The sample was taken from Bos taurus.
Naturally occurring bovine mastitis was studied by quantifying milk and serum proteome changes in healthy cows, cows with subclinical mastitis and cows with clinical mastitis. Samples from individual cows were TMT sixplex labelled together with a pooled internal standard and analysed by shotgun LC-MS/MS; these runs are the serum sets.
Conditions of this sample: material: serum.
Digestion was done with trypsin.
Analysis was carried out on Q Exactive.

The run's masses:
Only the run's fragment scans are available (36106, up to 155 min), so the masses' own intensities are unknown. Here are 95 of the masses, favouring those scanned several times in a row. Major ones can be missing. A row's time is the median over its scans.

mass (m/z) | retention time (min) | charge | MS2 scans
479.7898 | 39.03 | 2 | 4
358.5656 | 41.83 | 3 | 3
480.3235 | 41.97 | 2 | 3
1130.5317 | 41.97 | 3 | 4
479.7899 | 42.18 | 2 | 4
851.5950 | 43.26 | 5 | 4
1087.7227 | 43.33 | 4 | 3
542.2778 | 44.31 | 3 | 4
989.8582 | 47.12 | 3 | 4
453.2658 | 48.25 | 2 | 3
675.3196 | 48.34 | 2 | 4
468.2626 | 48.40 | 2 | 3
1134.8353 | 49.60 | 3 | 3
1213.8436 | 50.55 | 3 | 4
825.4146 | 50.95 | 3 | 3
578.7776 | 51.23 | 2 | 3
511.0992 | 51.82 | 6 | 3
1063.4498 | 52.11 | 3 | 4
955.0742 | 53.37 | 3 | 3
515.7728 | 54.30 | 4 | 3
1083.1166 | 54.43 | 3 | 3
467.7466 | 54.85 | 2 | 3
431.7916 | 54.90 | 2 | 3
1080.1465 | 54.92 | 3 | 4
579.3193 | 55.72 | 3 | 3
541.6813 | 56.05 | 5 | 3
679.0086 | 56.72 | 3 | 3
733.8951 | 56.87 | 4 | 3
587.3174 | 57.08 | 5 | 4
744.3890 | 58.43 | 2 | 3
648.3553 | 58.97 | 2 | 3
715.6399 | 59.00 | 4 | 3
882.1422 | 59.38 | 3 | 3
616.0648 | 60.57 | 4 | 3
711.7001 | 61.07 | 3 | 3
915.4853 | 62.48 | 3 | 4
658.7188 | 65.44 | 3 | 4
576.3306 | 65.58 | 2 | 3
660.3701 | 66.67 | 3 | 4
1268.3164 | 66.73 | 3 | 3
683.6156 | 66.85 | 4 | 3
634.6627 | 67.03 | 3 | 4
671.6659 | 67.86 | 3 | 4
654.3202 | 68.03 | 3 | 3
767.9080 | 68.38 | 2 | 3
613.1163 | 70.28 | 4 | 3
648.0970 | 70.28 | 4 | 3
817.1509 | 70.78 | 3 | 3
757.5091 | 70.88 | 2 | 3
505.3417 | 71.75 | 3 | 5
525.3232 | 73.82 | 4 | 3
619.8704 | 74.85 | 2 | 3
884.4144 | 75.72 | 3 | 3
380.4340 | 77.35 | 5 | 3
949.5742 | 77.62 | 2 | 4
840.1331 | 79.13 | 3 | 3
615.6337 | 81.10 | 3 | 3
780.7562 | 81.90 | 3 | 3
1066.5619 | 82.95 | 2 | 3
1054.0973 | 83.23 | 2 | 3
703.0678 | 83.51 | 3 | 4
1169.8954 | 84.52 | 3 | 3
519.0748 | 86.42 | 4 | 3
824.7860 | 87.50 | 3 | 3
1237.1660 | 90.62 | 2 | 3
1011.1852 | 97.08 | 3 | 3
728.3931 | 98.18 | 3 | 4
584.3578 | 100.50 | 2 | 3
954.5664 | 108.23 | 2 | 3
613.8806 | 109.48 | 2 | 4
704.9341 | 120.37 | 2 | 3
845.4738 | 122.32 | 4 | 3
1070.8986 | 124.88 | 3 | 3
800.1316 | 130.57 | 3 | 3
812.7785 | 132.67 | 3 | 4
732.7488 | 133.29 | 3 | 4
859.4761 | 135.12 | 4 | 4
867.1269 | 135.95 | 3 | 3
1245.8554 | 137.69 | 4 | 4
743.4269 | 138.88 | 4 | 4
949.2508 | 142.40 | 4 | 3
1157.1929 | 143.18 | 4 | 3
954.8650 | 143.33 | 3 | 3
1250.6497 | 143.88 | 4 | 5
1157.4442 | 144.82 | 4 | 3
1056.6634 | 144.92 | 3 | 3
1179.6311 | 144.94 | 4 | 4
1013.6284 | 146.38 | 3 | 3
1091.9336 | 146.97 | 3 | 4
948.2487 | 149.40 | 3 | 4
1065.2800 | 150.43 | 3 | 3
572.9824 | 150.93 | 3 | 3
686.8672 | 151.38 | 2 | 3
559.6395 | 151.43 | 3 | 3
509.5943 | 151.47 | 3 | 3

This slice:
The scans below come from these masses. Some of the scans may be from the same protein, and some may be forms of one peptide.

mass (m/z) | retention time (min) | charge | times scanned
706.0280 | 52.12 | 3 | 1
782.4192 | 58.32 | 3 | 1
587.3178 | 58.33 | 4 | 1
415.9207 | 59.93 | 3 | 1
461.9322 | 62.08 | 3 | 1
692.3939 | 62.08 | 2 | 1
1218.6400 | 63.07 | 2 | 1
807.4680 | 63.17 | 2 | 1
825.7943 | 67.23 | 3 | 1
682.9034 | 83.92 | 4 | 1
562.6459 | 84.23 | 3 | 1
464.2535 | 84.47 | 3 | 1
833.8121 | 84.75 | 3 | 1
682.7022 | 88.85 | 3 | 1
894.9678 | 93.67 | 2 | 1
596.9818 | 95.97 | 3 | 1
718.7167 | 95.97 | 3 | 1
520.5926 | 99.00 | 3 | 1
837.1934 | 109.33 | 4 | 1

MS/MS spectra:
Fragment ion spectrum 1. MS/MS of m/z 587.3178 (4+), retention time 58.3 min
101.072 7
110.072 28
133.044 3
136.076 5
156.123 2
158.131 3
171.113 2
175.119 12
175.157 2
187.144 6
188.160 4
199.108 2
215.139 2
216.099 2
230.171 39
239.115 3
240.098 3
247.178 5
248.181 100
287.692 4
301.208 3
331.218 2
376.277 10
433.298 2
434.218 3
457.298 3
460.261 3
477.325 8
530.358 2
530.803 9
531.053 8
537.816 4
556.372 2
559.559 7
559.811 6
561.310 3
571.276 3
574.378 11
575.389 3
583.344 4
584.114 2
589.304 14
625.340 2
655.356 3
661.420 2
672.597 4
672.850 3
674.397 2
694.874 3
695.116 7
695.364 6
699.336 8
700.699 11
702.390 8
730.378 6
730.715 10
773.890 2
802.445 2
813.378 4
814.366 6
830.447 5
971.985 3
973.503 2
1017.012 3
Peak identities:
m/z 101.07: imm(Q)
m/z 230.17: intact tag
m/z 287.69: y3^2
m/z 331.22: b1
m/z 376.28: y1
m/z 460.26: b2
m/z 477.33: y2
m/z 556.37: y3-18
m/z 561.31: a3
m/z 574.38: y3
m/z 589.30: b3
m/z 674.40: a4
m/z 702.39: b4
m/z 830.45: b5
Possible sequences:
- (+229.16)-TEELQQQNTAPTNSPTK(+229.16) with an M+1 precursor: fairly high

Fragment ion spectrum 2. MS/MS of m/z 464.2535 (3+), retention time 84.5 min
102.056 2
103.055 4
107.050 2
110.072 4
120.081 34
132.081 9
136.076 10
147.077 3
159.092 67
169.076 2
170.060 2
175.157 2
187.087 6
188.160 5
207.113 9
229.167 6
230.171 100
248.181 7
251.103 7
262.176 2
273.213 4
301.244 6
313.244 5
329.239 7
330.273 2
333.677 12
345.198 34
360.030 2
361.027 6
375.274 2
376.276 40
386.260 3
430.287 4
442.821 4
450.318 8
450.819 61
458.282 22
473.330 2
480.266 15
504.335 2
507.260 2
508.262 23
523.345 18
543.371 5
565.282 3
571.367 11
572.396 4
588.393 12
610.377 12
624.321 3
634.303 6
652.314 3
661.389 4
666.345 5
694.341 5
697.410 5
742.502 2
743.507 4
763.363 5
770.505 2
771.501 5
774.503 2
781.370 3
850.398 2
Peak identities:
m/z 120.08: imm(F)
m/z 136.08: imm(Y)
m/z 159.09: imm(W)
m/z 230.17: intact tag
m/z 262.18: y2^2
m/z 345.20: b1
m/z 376.28: y1
m/z 480.27: a2
m/z 508.26: b2
m/z 523.35: y2
m/z 610.38: y3
m/z 666.35: a3
m/z 694.34: b3
m/z 697.41: y4
m/z 763.36: b4-18
m/z 781.37: b4
m/z 850.40: b5-18
Possible sequences:
- (+229.16)-DYWSSFK(+229.16): high

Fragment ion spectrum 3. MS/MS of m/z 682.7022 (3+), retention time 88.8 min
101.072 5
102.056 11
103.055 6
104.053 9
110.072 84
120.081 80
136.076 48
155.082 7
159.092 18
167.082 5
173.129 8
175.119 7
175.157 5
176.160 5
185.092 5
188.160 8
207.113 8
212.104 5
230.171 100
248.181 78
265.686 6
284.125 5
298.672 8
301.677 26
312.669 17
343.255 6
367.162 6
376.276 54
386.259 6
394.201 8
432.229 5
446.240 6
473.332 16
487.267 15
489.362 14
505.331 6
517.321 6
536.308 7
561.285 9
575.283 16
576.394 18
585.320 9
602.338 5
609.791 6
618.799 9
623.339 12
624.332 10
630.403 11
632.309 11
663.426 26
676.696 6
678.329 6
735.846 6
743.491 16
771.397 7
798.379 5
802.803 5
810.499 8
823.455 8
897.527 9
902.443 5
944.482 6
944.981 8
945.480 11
Peak identities:
m/z 102.06: imm(E)
m/z 104.05: imm(M)
m/z 120.08: imm(F)
m/z 159.09: imm(W)
m/z 230.17: intact tag
m/z 301.68: b3^2
m/z 376.28: y1
m/z 489.36: y2
m/z 575.28: b7^2
m/z 576.39: y3
m/z 585.32: b3-17
m/z 609.79: b8-18^2
m/z 618.80: b8^2
m/z 663.43: y4
m/z 676.70: precursor-18^3
m/z 735.85: b10^2
m/z 771.40: b4-17
m/z 810.50: y5
m/z 897.53: y6
m/z 902.44: b5-17
Possible sequences:
- (+229.16)-TRDWMTESFSSLK(+229.16): fairly high

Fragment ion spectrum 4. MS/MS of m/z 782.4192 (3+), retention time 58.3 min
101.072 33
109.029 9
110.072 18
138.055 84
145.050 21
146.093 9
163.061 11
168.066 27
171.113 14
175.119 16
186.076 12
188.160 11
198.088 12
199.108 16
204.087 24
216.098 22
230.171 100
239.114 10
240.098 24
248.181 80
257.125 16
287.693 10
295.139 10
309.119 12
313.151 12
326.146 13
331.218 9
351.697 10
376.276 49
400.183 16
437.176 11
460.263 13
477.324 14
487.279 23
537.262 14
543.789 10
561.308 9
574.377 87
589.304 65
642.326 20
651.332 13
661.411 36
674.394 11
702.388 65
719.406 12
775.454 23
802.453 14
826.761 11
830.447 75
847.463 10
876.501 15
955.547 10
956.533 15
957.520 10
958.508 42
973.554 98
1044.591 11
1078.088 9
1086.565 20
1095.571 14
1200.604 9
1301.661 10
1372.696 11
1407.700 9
Peak identities:
m/z 101.07: imm(Q)
m/z 171.11: int(PT-28)
m/z 198.09: int(NT-18)
m/z 199.11: int(PT)
m/z 216.10: int(NT)
m/z 230.17: intact tag
m/z 257.13: int(QQ)
m/z 287.69: y3^2
m/z 295.14: int(PTN-18)
m/z 313.15: int(PTN)
m/z 331.22: b1
m/z 376.28: y1
m/z 400.18: int(PTNS)
m/z 460.26: b2
m/z 477.32: y2
m/z 487.28: y7^2
m/z 561.31: a3
m/z 574.38: y3
m/z 589.30: b3
m/z 661.41: y4
m/z 674.39: a4
m/z 702.39: b4
m/z 775.45: y5
m/z 802.45: a5
m/z 830.45: b5
m/z 876.50: y6
m/z 955.55: y7-18
m/z 956.53: y7-17
m/z 958.51: b6
m/z 973.55: y7
m/z 1044.59: y8
m/z 1086.57: b7
m/z 1200.60: b8
m/z 1301.66: b9
m/z 1372.70: b10
Possible sequences:
- (+229.16)-TEELQQQNTAPTNSPTK(+229.16): high

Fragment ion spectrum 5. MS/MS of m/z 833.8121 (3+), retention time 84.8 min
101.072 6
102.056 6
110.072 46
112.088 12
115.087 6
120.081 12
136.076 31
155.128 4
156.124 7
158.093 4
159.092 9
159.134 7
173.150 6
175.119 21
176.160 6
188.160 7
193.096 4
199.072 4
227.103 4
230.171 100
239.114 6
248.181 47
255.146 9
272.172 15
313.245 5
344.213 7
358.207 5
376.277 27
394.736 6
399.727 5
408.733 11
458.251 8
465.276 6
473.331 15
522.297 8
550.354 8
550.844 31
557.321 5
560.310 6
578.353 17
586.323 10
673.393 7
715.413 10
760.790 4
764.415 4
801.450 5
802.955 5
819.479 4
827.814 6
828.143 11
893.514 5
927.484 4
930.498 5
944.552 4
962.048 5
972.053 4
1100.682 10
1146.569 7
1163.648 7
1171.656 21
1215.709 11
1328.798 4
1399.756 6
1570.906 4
Peak identities:
m/z 101.07: imm(Q)
m/z 110.07: imm(H)
m/z 112.09: imm(R-17)
m/z 136.08: imm(Y)
m/z 158.09: y1-17
m/z 159.09: imm(W)
m/z 175.12: y1
m/z 193.10: a2
m/z 230.17: intact tag
m/z 239.11: int(HT)
m/z 255.15: y2-17
m/z 272.17: y2
m/z 358.21: b4^2
m/z 399.73: b5-18^2
m/z 408.73: b5^2
m/z 458.25: y3
m/z 465.28: b6^2
m/z 522.30: b7^2
m/z 550.35: a3
m/z 550.84: y7^2
m/z 557.32: y4
m/z 578.35: b3
m/z 586.32: b8^2
m/z 715.41: b4
m/z 827.81: precursor-18^3
m/z 828.14: precursor-17^3
m/z 972.05: b13^2
m/z 1100.68: y7
m/z 1171.66: b8
m/z 1215.71: y8
m/z 1328.80: y9
m/z 1399.76: b10
m/z 1570.91: y11
Possible sequences:
- GYK(+229.16)HTLNQIDSVK(+229.16)VWPR: high

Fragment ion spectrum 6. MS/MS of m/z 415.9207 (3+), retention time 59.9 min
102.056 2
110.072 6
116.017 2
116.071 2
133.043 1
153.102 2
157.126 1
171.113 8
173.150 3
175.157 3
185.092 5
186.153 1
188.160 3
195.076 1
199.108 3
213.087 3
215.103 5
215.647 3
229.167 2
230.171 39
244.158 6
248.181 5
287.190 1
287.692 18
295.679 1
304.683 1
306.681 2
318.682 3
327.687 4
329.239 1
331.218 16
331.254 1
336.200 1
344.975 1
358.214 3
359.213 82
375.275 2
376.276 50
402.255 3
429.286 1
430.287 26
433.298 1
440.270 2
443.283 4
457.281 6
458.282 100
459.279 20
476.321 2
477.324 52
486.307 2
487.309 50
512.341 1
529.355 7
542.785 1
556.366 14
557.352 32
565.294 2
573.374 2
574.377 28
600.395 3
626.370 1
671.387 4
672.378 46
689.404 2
Peak identities:
m/z 102.06: imm(E)
m/z 171.11: int(PT-28)
m/z 185.09: int(DP-28)
m/z 199.11: int(PT)
m/z 213.09: int(DP)
m/z 215.10: int(VD)
m/z 230.17: intact tag
m/z 287.69: y3^2
m/z 331.22: a1
m/z 336.20: y4-18^2
m/z 359.21: b1
m/z 376.28: y1
m/z 430.29: a2
m/z 440.27: b2-18
m/z 458.28: b2
m/z 477.32: y2
m/z 529.36: a3
m/z 556.37: y3-18
m/z 557.35: b3
m/z 574.38: y3
m/z 671.39: y4-18
m/z 672.38: b4
m/z 689.40: y4
Possible sequences:
- (+229.16)-EVVDPTK(+229.16): high

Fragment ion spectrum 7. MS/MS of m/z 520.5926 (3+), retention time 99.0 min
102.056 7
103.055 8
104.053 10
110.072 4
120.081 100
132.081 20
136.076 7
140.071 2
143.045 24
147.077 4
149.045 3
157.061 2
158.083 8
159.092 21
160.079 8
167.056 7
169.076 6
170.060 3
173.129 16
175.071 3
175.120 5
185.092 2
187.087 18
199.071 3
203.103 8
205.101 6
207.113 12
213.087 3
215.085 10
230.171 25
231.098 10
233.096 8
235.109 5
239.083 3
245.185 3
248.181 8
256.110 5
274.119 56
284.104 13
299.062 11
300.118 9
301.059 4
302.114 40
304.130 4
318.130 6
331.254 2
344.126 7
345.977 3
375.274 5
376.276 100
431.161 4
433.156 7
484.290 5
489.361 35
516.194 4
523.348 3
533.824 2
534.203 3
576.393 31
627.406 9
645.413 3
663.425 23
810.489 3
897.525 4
Relative to scan 3, this peptide measures about 486.33 Da lighter. Recurring here: that scan's y1, y2, y3, y4, y5 and y6.
Peak identities:
m/z 102.06: imm(E)
m/z 104.05: imm(M)
m/z 120.08: imm(F)
m/z 147.08: int(SS-28)
m/z 157.06: int(SS-18)
m/z 159.09: imm(W)
m/z 175.07: int(SS)
m/z 203.10: int(TE-28)
m/z 205.10: int(MT-28)
m/z 207.11: int(SF-28)
m/z 213.09: int(TE-18)
m/z 215.09: int(MT-18)
m/z 230.17: intact tag
m/z 231.10: int(TE)
m/z 233.10: int(MT)
m/z 235.11: int(SF)
m/z 245.19: y2^2
m/z 274.12: a2
m/z 284.10: b2-18
m/z 302.11: b2
m/z 318.13: int(WM)
m/z 376.28: y1
m/z 433.16: b3
m/z 489.36: y2
m/z 516.19: b4-18
m/z 534.20: b4
m/z 576.39: y3
m/z 645.41: y4-18
m/z 663.43: y4
m/z 810.49: y5
m/z 897.53: y6
Possible sequences:
- DWMTESFSSLK(+229.16): high

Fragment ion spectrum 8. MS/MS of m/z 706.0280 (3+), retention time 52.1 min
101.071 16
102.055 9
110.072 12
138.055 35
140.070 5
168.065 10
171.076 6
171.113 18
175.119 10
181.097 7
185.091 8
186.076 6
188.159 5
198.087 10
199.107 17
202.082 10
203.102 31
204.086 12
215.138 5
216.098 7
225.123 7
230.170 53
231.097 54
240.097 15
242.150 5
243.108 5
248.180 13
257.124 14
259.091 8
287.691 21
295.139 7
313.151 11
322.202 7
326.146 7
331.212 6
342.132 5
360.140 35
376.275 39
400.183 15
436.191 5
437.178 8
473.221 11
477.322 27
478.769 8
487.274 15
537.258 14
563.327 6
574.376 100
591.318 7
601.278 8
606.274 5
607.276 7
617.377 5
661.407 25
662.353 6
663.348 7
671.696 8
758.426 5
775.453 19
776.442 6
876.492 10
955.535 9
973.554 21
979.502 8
Compared with scan 4, the neutral mass is about 229.17 Da lighter. Shared peaks include scan 4's y2, y3, y3^2, y4, y5, y6, y7 and y7^2. Shifted by that mass: that scan's b3 to 360.14, b4 to 473.22, b5 to 601.28.
Peak identities:
m/z 101.07: imm(Q)
m/z 102.06: imm(E)
m/z 171.11: int(PT-28)
m/z 181.10: int(PT-18)
m/z 185.09: int(SP)
m/z 198.09: int(NT-18)
m/z 199.11: int(PT)
m/z 202.08: int(NS)
m/z 203.10: a2
m/z 216.10: int(NT)
m/z 230.17: intact tag
m/z 231.10: b2
m/z 242.15: int(LQ)
m/z 243.11: int(QN)
m/z 257.12: int(QQ)
m/z 259.09: int(EE)
m/z 287.69: y3^2
m/z 295.14: int(PTN-18)
m/z 313.15: int(PTN)
m/z 322.20: y4-18^2
m/z 331.21: y4^2
m/z 342.13: b3-18
m/z 360.14: b3
m/z 376.28: y1
m/z 400.18: int(PTNS)
m/z 473.22: b4
m/z 477.32: y2
m/z 478.77: y7-17^2
m/z 487.27: y7^2
m/z 574.38: y3
m/z 601.28: b5
m/z 661.41: y4
m/z 758.43: y5-17
m/z 775.45: y5
m/z 876.49: y6
m/z 955.54: y7-18
m/z 973.55: y7
Possible sequences:
- TEELQQQNTAPTNSPTK(+229.16): high

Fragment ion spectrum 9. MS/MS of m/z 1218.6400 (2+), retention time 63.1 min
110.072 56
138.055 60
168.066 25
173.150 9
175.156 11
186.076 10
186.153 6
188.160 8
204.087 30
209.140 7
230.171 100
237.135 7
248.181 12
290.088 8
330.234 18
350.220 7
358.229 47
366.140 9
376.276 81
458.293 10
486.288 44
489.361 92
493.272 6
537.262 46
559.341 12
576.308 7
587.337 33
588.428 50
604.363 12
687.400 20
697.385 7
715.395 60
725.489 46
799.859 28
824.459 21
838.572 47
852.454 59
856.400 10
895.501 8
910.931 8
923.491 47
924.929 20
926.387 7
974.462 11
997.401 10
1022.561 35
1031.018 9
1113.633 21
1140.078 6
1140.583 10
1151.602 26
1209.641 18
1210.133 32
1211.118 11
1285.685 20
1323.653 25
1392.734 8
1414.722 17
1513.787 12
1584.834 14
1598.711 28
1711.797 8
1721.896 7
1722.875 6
Peak identities:
m/z 110.07: imm(H)
m/z 209.14: int(HV-28)
m/z 230.17: intact tag
m/z 237.14: int(HV)
m/z 330.23: a1
m/z 350.22: int(IHV)
m/z 358.23: b1
m/z 376.28: y1
m/z 458.29: a2
m/z 486.29: b2
m/z 489.36: y2
m/z 559.34: a3
m/z 576.31: b8^2
m/z 587.34: b3
m/z 588.43: y3
m/z 687.40: a4
m/z 697.39: b4-18
m/z 715.40: b4
m/z 725.49: y4
m/z 799.86: b12^2
m/z 824.46: a5
m/z 838.57: y5
m/z 852.45: b5
m/z 856.40: b13^2
m/z 895.50: a6
m/z 923.49: b6
m/z 924.93: b14^2
m/z 974.46: b15^2
m/z 1022.56: b7
m/z 1113.63: y7
m/z 1151.60: b8
m/z 1209.64: precursor-18^2
m/z 1210.13: precursor-17^2
m/z 1285.69: y9
m/z 1323.65: b10
m/z 1414.72: y10
m/z 1513.79: y11
m/z 1584.83: y12
m/z 1598.71: b12
m/z 1711.80: b13
m/z 1721.90: y13
Possible sequences:
- (+229.16)-QQTQHAVEGDC(+57.02)DIHVLK(+229.16): high

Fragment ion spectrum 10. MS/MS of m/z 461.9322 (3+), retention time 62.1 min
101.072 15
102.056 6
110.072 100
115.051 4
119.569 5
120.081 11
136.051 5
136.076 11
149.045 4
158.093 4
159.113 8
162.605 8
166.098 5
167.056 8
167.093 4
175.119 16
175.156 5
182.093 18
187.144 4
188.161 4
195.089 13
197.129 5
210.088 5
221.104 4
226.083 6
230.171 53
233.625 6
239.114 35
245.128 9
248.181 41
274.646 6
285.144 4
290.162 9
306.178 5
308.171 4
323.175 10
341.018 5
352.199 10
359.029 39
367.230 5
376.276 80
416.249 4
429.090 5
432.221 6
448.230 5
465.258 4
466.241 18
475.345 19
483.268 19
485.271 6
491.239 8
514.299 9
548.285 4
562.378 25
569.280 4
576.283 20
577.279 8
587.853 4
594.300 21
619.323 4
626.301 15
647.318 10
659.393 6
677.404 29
Peak identities:
m/z 101.07: imm(Q)
m/z 110.07: imm(H)
m/z 221.10: b2-18
m/z 230.17: intact tag
m/z 233.63: b4^2
m/z 239.11: b2
m/z 352.20: b3
m/z 376.28: y1
m/z 416.25: y9^3
m/z 448.23: b4-18
m/z 466.24: b4
m/z 475.35: y2
m/z 562.38: y3
m/z 577.28: b5-17
m/z 594.30: b5
m/z 659.39: y4-18
m/z 677.40: y4
Possible sequences:
- HTLNQIDSVK(+229.16): high

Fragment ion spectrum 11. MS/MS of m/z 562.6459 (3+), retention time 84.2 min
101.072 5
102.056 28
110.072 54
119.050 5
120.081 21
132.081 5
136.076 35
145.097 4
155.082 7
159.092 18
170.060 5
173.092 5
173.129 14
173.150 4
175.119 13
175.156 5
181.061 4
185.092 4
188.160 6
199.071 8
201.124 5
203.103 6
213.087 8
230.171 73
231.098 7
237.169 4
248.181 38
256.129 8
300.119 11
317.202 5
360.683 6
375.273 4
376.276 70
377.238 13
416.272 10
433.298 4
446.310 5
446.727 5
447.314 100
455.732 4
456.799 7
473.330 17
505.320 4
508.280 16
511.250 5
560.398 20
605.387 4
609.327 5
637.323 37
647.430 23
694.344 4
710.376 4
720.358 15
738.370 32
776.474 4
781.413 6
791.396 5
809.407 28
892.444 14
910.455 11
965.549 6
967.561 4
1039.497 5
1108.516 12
Peak identities:
m/z 102.06: imm(E)
m/z 120.08: imm(F)
m/z 145.10: int(TA-28)
m/z 155.08: int(TA-18)
m/z 173.09: int(TA)
m/z 173.13: int(SL-28)
m/z 201.12: int(SL)
m/z 203.10: int(ET-28)
m/z 213.09: int(ET-18)
m/z 230.17: intact tag
m/z 231.10: int(ET)
m/z 376.28: y1
m/z 377.24: b1
m/z 447.31: y2
m/z 508.28: b2
m/z 560.40: y3
m/z 609.33: a3
m/z 637.32: b3
m/z 647.43: y4
m/z 710.38: a4
m/z 720.36: b4-18
m/z 738.37: b4
m/z 776.47: y5
m/z 781.41: a5
m/z 791.40: b5-18
m/z 809.41: b5
m/z 892.44: b6-18
m/z 910.46: b6
m/z 1039.50: b7
m/z 1108.52: b8-18
Possible sequences:
- (+229.16)-FMETATESLAK(+229.16): high

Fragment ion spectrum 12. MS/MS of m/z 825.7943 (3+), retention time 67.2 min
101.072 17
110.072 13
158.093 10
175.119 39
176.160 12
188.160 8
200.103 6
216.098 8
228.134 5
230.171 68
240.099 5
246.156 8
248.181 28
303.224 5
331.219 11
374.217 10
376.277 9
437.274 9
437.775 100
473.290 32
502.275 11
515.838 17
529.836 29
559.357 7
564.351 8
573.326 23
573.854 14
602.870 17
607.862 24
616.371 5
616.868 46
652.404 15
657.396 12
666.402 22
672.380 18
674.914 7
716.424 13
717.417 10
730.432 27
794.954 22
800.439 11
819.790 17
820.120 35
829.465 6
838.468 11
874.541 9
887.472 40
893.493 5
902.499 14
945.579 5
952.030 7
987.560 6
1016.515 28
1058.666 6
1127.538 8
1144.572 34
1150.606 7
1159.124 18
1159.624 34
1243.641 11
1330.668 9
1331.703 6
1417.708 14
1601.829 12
Peak identities:
m/z 101.07: imm(Q)
m/z 158.09: y1-17
m/z 175.12: y1
m/z 200.10: int(AQ)
m/z 216.10: int(SQ)
m/z 228.13: int(VQ)
m/z 230.17: intact tag
m/z 246.16: y2
m/z 303.22: a1
m/z 331.22: b1
m/z 374.22: y3
m/z 437.78: b4^2
m/z 473.29: b5^2
m/z 502.28: y4
m/z 529.84: b6^2
m/z 564.35: b7-18^2
m/z 607.86: b8-18^2
m/z 616.87: b8^2
m/z 657.40: b9-18^2
m/z 666.40: b9^2
m/z 672.38: y6
m/z 730.43: b10^2
m/z 794.95: b11^2
m/z 800.44: y7
m/z 819.79: precursor-18^3
m/z 820.12: precursor-17^3
m/z 829.47: b12-18^2
m/z 838.47: b12^2
m/z 874.54: b4
m/z 887.47: y8
m/z 893.49: b13-18^2
m/z 902.50: b13^2
m/z 945.58: b5
m/z 952.03: b14^2
m/z 987.56: b15^2
m/z 1016.52: y9
m/z 1058.67: b6
m/z 1127.54: y10-17
m/z 1144.57: y10
m/z 1243.64: y11
m/z 1330.67: y12
m/z 1417.71: y13
m/z 1601.83: y15
Possible sequences:
- (+229.16)-TAK(+229.16)DALSSVQESQVAQQAR: high

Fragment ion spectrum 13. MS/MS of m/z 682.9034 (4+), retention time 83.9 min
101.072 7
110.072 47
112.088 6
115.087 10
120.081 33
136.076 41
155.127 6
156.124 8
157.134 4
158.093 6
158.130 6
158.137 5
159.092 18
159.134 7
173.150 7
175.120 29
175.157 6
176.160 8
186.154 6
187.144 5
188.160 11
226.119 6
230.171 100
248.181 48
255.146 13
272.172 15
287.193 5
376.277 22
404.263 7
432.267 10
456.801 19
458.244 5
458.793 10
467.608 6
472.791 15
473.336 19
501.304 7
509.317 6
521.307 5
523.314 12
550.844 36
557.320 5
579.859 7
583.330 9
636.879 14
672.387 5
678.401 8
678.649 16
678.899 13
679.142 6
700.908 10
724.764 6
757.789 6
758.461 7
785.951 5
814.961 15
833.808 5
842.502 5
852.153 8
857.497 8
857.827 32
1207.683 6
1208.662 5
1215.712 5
Compared with scan 5, the neutral mass is about 229.17 Da heavier. Shared peaks include that scan's y1, y2, y4, y7^2 and y8. Moved by the same mass, divided by the ion's charge: that scan's b4^2 to 472.79, b5^2 to 523.31, b6^2 to 579.86, b7^2 to 636.88, b8^2 to 700.91.
Peak identities:
m/z 101.07: imm(Q)
m/z 110.07: imm(H)
m/z 112.09: imm(R-17)
m/z 136.08: imm(Y)
m/z 158.09: y1-17
m/z 159.09: imm(W)
m/z 175.12: y1
m/z 230.17: intact tag
m/z 255.15: y2-17
m/z 272.17: y2
m/z 287.19: b1
m/z 404.26: b3^2
m/z 467.61: b8^3
m/z 472.79: b4^2
m/z 523.31: b5^2
m/z 550.84: y7^2
m/z 557.32: y4
m/z 579.86: b6^2
m/z 636.88: b7^2
m/z 678.40: precursor-18^4
m/z 678.65: precursor-17^4
m/z 678.90: precursor-17^4 M+1
m/z 700.91: b8^2
m/z 724.76: b13^3
m/z 757.79: b14^3
m/z 785.95: y11^2
m/z 814.96: b10^2
m/z 1215.71: y8
Possible sequences:
- (+229.16)-GYK(+229.16)HTLNQIDSVK(+229.16)VWPR: high

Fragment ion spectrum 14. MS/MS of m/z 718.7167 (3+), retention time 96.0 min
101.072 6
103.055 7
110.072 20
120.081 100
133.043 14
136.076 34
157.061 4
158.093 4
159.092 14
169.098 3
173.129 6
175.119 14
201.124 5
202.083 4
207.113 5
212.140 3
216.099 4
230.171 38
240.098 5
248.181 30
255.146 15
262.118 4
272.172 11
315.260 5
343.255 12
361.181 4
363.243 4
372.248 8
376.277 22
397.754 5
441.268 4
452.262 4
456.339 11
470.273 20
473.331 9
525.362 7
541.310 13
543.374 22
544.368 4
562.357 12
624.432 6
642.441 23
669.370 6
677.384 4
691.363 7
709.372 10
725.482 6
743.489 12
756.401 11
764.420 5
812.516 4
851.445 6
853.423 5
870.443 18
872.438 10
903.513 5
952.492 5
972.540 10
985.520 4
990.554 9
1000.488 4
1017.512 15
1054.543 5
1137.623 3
Peak identities:
m/z 101.07: imm(Q)
m/z 120.08: imm(F)
m/z 133.04: imm(C(cam))
m/z 158.09: y1-17
m/z 169.10: int(AP)
m/z 173.13: int(IS-28)
m/z 175.12: y1
m/z 201.12: int(IS)
m/z 202.08: int(NS)
m/z 216.10: int(SQ)
m/z 230.17: intact tag
m/z 255.15: y2-17
m/z 262.12: int(FN)
m/z 272.17: y2
m/z 315.26: a1
m/z 343.26: b1
m/z 452.26: y4-18
m/z 456.34: b2
m/z 470.27: y4
m/z 525.36: b3-18
m/z 541.31: y5
m/z 543.37: b3
m/z 624.43: b4-18
m/z 642.44: b4
m/z 669.37: y6
m/z 725.48: b5-18
m/z 743.49: b5
m/z 756.40: y7
m/z 853.42: y8-17
m/z 870.44: y8
m/z 903.51: b6
m/z 972.54: b7-18
m/z 990.55: b7
m/z 1000.49: y9-17
m/z 1017.51: y9
m/z 1137.62: b8
Possible sequences:
- (+229.16)-IISVTC(+57.02)SFFNSQAPTPR: high

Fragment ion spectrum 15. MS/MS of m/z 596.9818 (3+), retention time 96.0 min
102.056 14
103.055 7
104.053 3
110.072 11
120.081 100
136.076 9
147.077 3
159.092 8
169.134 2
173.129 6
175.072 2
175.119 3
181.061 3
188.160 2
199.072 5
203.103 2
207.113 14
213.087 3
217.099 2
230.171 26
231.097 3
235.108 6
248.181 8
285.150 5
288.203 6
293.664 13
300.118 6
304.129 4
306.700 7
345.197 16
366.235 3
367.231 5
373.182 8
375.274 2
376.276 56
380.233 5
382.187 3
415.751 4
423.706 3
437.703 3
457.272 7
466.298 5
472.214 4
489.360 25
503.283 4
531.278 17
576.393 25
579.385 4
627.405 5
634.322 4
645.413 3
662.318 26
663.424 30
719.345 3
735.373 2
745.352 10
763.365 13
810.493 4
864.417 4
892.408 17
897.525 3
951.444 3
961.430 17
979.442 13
Compared with scan 7, this peptide measures about 229.17 Da heavier. Recurring here: that scan's y1, y2, y3, y4, y5 and y6. Moved by the same mass: that scan's b2 to 531.28, b3 to 662.32, b4 to 763.37.
Peak identities:
m/z 102.06: imm(E)
m/z 104.05: imm(M)
m/z 120.08: imm(F)
m/z 147.08: int(SS-28)
m/z 159.09: imm(W)
m/z 175.07: int(SS)
m/z 203.10: int(TE-28)
m/z 207.11: int(SF-28)
m/z 213.09: int(TE-18)
m/z 217.10: int(SF-18)
m/z 230.17: intact tag
m/z 231.10: int(TE)
m/z 235.11: int(SF)
m/z 345.20: b1
m/z 376.28: y1
m/z 489.36: y2
m/z 503.28: a2
m/z 531.28: b2
m/z 576.39: y3
m/z 634.32: a3
m/z 645.41: y4-18
m/z 662.32: b3
m/z 663.42: y4
m/z 735.37: a4
m/z 745.35: b4-18
m/z 763.37: b4
m/z 810.49: y5
m/z 864.42: a5
m/z 892.41: b5
m/z 897.53: y6
m/z 951.44: a6
m/z 961.43: b6-18
m/z 979.44: b6
Possible sequences:
- (+229.16)-DWMTESFSSLK(+229.16): high

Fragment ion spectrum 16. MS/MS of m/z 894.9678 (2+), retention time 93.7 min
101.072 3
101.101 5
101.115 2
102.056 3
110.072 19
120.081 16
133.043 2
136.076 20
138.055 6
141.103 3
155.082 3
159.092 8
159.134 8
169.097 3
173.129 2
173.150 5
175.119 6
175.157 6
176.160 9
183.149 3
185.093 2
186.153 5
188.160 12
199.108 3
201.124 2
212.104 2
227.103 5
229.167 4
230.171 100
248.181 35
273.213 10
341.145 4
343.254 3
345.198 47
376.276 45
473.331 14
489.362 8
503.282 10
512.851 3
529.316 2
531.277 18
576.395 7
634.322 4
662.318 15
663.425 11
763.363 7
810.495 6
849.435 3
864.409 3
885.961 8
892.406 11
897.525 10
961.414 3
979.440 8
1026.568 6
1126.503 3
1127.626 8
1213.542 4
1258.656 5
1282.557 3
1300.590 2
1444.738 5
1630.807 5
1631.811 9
The same neutral mass as scan 15, at another charge, but 2 min earlier. Recurring here: that scan's b5, b6, y1, y2, y3, y4, y5 and y6.
Peak identities:
m/z 102.06: imm(E)
m/z 120.08: imm(F)
m/z 159.09: imm(W)
m/z 173.13: int(SL-28)
m/z 201.12: int(SL)
m/z 230.17: intact tag
m/z 345.20: b1
m/z 376.28: y1
m/z 489.36: y2
m/z 503.28: a2
m/z 531.28: b2
m/z 576.40: y3
m/z 634.32: a3
m/z 662.32: b3
m/z 663.43: y4
m/z 763.36: b4
m/z 810.50: y5
m/z 864.41: a5
m/z 885.96: precursor-18^2
m/z 892.41: b5
m/z 897.53: y6
m/z 979.44: b6
m/z 1026.57: y7
m/z 1126.50: b7
m/z 1127.63: y8
m/z 1213.54: b8
m/z 1258.66: y9
m/z 1282.56: b9-18
m/z 1444.74: y10
Possible sequences:
- (+229.16)-DWMTESFSSLK(+229.16): high

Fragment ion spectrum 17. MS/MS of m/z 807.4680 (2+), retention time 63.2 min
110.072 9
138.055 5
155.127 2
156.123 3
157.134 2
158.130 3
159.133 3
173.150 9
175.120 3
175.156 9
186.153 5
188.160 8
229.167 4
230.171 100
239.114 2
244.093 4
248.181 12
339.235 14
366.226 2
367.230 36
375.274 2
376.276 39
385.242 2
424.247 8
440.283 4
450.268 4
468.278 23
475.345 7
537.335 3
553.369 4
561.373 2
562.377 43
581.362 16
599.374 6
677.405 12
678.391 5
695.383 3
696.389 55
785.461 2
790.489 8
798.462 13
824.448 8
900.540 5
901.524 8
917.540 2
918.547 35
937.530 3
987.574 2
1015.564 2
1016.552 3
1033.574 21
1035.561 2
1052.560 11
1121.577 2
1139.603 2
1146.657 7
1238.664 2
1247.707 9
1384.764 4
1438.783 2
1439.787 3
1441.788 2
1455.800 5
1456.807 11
Against scan 10, the neutral mass is about 230.15 Da heavier. The peaks in common include that scan's y1, y2, y3 and y4. Shifted by that mass: scan 10's b4 to 696.39, b5 to 824.45.
Peak identities:
m/z 110.07: imm(H)
m/z 230.17: intact tag
m/z 244.09: int(N(+0.98)Q)
m/z 339.24: a1
m/z 367.23: b1
m/z 376.28: y1
m/z 440.28: a2
m/z 450.27: b2-18
m/z 468.28: b2
m/z 475.35: y2
m/z 553.37: a3
m/z 562.38: y3
m/z 581.36: b3
m/z 677.41: y4
m/z 696.39: b4
m/z 790.49: y5
m/z 798.46: precursor-18^2
m/z 824.45: b5
m/z 900.54: y6-18
m/z 901.52: y6-17
m/z 918.55: y6
m/z 937.53: b6
m/z 1015.56: y7-18
m/z 1016.55: y7-17
m/z 1033.57: y7
m/z 1052.56: b7
m/z 1121.58: b8-18
m/z 1146.66: y8
m/z 1238.66: b9
m/z 1247.71: y9
Possible sequences:
- (+229.16)-HTLN(+0.98)QIDSVK(+229.16): high

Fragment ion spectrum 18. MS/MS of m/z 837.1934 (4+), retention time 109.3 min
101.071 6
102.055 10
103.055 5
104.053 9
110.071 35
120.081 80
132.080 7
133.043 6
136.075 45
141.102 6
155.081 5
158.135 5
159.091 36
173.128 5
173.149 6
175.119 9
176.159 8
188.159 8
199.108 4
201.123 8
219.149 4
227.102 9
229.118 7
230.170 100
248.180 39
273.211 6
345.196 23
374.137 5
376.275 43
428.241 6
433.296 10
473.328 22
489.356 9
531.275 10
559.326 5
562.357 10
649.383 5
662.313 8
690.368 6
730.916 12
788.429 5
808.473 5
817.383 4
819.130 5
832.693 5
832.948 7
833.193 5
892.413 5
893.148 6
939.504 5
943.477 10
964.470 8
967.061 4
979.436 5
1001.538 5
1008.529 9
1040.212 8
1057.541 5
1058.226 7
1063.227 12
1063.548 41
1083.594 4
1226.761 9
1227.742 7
Against scan 15, this peptide measures about 1556.82 Da heavier. The peaks in common include scan 15's b1, b2, b3, b5, b6 and y1.
Peak identities:
m/z 102.06: imm(E)
m/z 104.05: imm(M)
m/z 120.08: imm(F)
m/z 136.08: imm(Y)
m/z 159.09: imm(W)
m/z 230.17: intact tag
m/z 345.20: b1
m/z 376.28: y1
m/z 433.30: y2
m/z 531.28: b2
m/z 562.36: int(FK(+229.16)G)
m/z 649.38: y7^2
m/z 662.31: b3
m/z 730.92: y8^2
m/z 788.43: y9^2
m/z 832.69: precursor-18^4
m/z 832.95: precursor-18^4 M+1
m/z 833.19: precursor-18^4 M+2
m/z 892.41: b5
m/z 943.48: b12^2
m/z 967.06: y10^2
m/z 979.44: b6
Possible sequences:
- (+229.16)-DWMTESFSSLK(+229.16)DYWSSFK(+229.16)GK(+229.16): high

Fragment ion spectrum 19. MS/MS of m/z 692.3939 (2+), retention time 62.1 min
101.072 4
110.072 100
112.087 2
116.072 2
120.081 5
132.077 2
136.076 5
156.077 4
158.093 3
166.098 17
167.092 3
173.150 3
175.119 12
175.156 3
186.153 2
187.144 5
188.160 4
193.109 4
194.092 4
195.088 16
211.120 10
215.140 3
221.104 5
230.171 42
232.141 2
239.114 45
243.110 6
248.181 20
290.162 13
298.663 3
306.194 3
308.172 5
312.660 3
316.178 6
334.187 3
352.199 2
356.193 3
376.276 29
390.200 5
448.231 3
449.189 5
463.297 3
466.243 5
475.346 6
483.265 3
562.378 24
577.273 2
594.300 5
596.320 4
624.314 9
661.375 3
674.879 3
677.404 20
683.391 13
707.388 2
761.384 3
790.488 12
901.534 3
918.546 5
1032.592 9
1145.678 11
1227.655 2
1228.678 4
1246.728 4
The same neutral mass as scan 10, in a different charge state and at about the same time. Shared peaks include scan 10's b2, b3, b4, b5, y1, y2, y3 and y4.
Peak identities:
m/z 101.07: imm(Q)
m/z 110.07: imm(H)
m/z 187.14: int(TL-28)
m/z 211.12: a2
m/z 215.14: int(TL)
m/z 221.10: b2-18
m/z 230.17: intact tag
m/z 239.11: b2
m/z 243.11: int(NQ)
m/z 334.19: b3-18
m/z 352.20: b3
m/z 356.19: int(LNQ)
m/z 376.28: y1
m/z 448.23: b4-18
m/z 466.24: b4
m/z 475.35: y2
m/z 562.38: y3
m/z 577.27: b5-17
m/z 594.30: b5
m/z 677.40: y4
m/z 683.39: precursor-18^2
m/z 707.39: b6
m/z 790.49: y5
m/z 918.55: y6
m/z 1032.59: y7
m/z 1145.68: y8
m/z 1246.73: y9
Possible sequences:
- HTLNQIDSVK(+229.16): high

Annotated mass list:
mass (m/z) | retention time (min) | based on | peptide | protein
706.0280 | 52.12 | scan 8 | TEELQQQNTAPTNSPTK(+229.16) | FETUB
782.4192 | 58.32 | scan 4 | (+229.16)-TEELQQQNTAPTNSPTK(+229.16) | FETUB
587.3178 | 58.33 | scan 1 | (+229.16)-TEELQQQNTAPTNSPTK(+229.16) with an M+1 precursor | FETUB
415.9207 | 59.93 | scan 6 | (+229.16)-EVVDPTK(+229.16) | AHSG
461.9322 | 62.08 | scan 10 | HTLNQIDSVK(+229.16) | AHSG
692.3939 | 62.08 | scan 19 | HTLNQIDSVK(+229.16) | AHSG
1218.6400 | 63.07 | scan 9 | (+229.16)-QQTQHAVEGDC(+57.02)DIHVLK(+229.16) | AHSG
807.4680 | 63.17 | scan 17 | (+229.16)-HTLN(+0.98)QIDSVK(+229.16) | AHSG
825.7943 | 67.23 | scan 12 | (+229.16)-TAK(+229.16)DALSSVQESQVAQQAR | APOC3
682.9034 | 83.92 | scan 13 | (+229.16)-GYK(+229.16)HTLNQIDSVK(+229.16)VWPR | AHSG
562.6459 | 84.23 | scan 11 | (+229.16)-FMETATESLAK(+229.16) | FETUB
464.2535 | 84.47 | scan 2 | (+229.16)-DYWSSFK(+229.16) | APOC3
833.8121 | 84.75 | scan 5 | GYK(+229.16)HTLNQIDSVK(+229.16)VWPR | AHSG
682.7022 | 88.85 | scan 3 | (+229.16)-TRDWMTESFSSLK(+229.16) | a variant or close relative of APOC3
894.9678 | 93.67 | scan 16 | (+229.16)-DWMTESFSSLK(+229.16) | APOC3
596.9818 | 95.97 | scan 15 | (+229.16)-DWMTESFSSLK(+229.16) | APOC3
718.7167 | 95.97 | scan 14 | (+229.16)-IISVTC(+57.02)SFFNSQAPTPR | FETUB
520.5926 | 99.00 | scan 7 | DWMTESFSSLK(+229.16) | APOC3
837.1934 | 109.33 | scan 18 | (+229.16)-DWMTESFSSLK(+229.16)DYWSSFK(+229.16)GK(+229.16) | APOC3

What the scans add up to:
- Scans 1, 4, 8, 11 and 14: 3 peptides of Fetuin-B (FETUB, Q58D62). These scans cover residues 168-178, 252-268 and 284-300 of its 387 residues.
- Scans 2, 3, 7, 12, 15, 16 and 18: 5 peptides of Apolipoprotein C-III (APOC3, P19035) or of its close relatives.
- Scans 5, 6, 9, 10, 13, 17 and 19: 4 peptides of Alpha-2-HS-glycoprotein (AHSG, P12763). These scans cover residues 55-71, 104-120 and 212-218 of its 359 residues.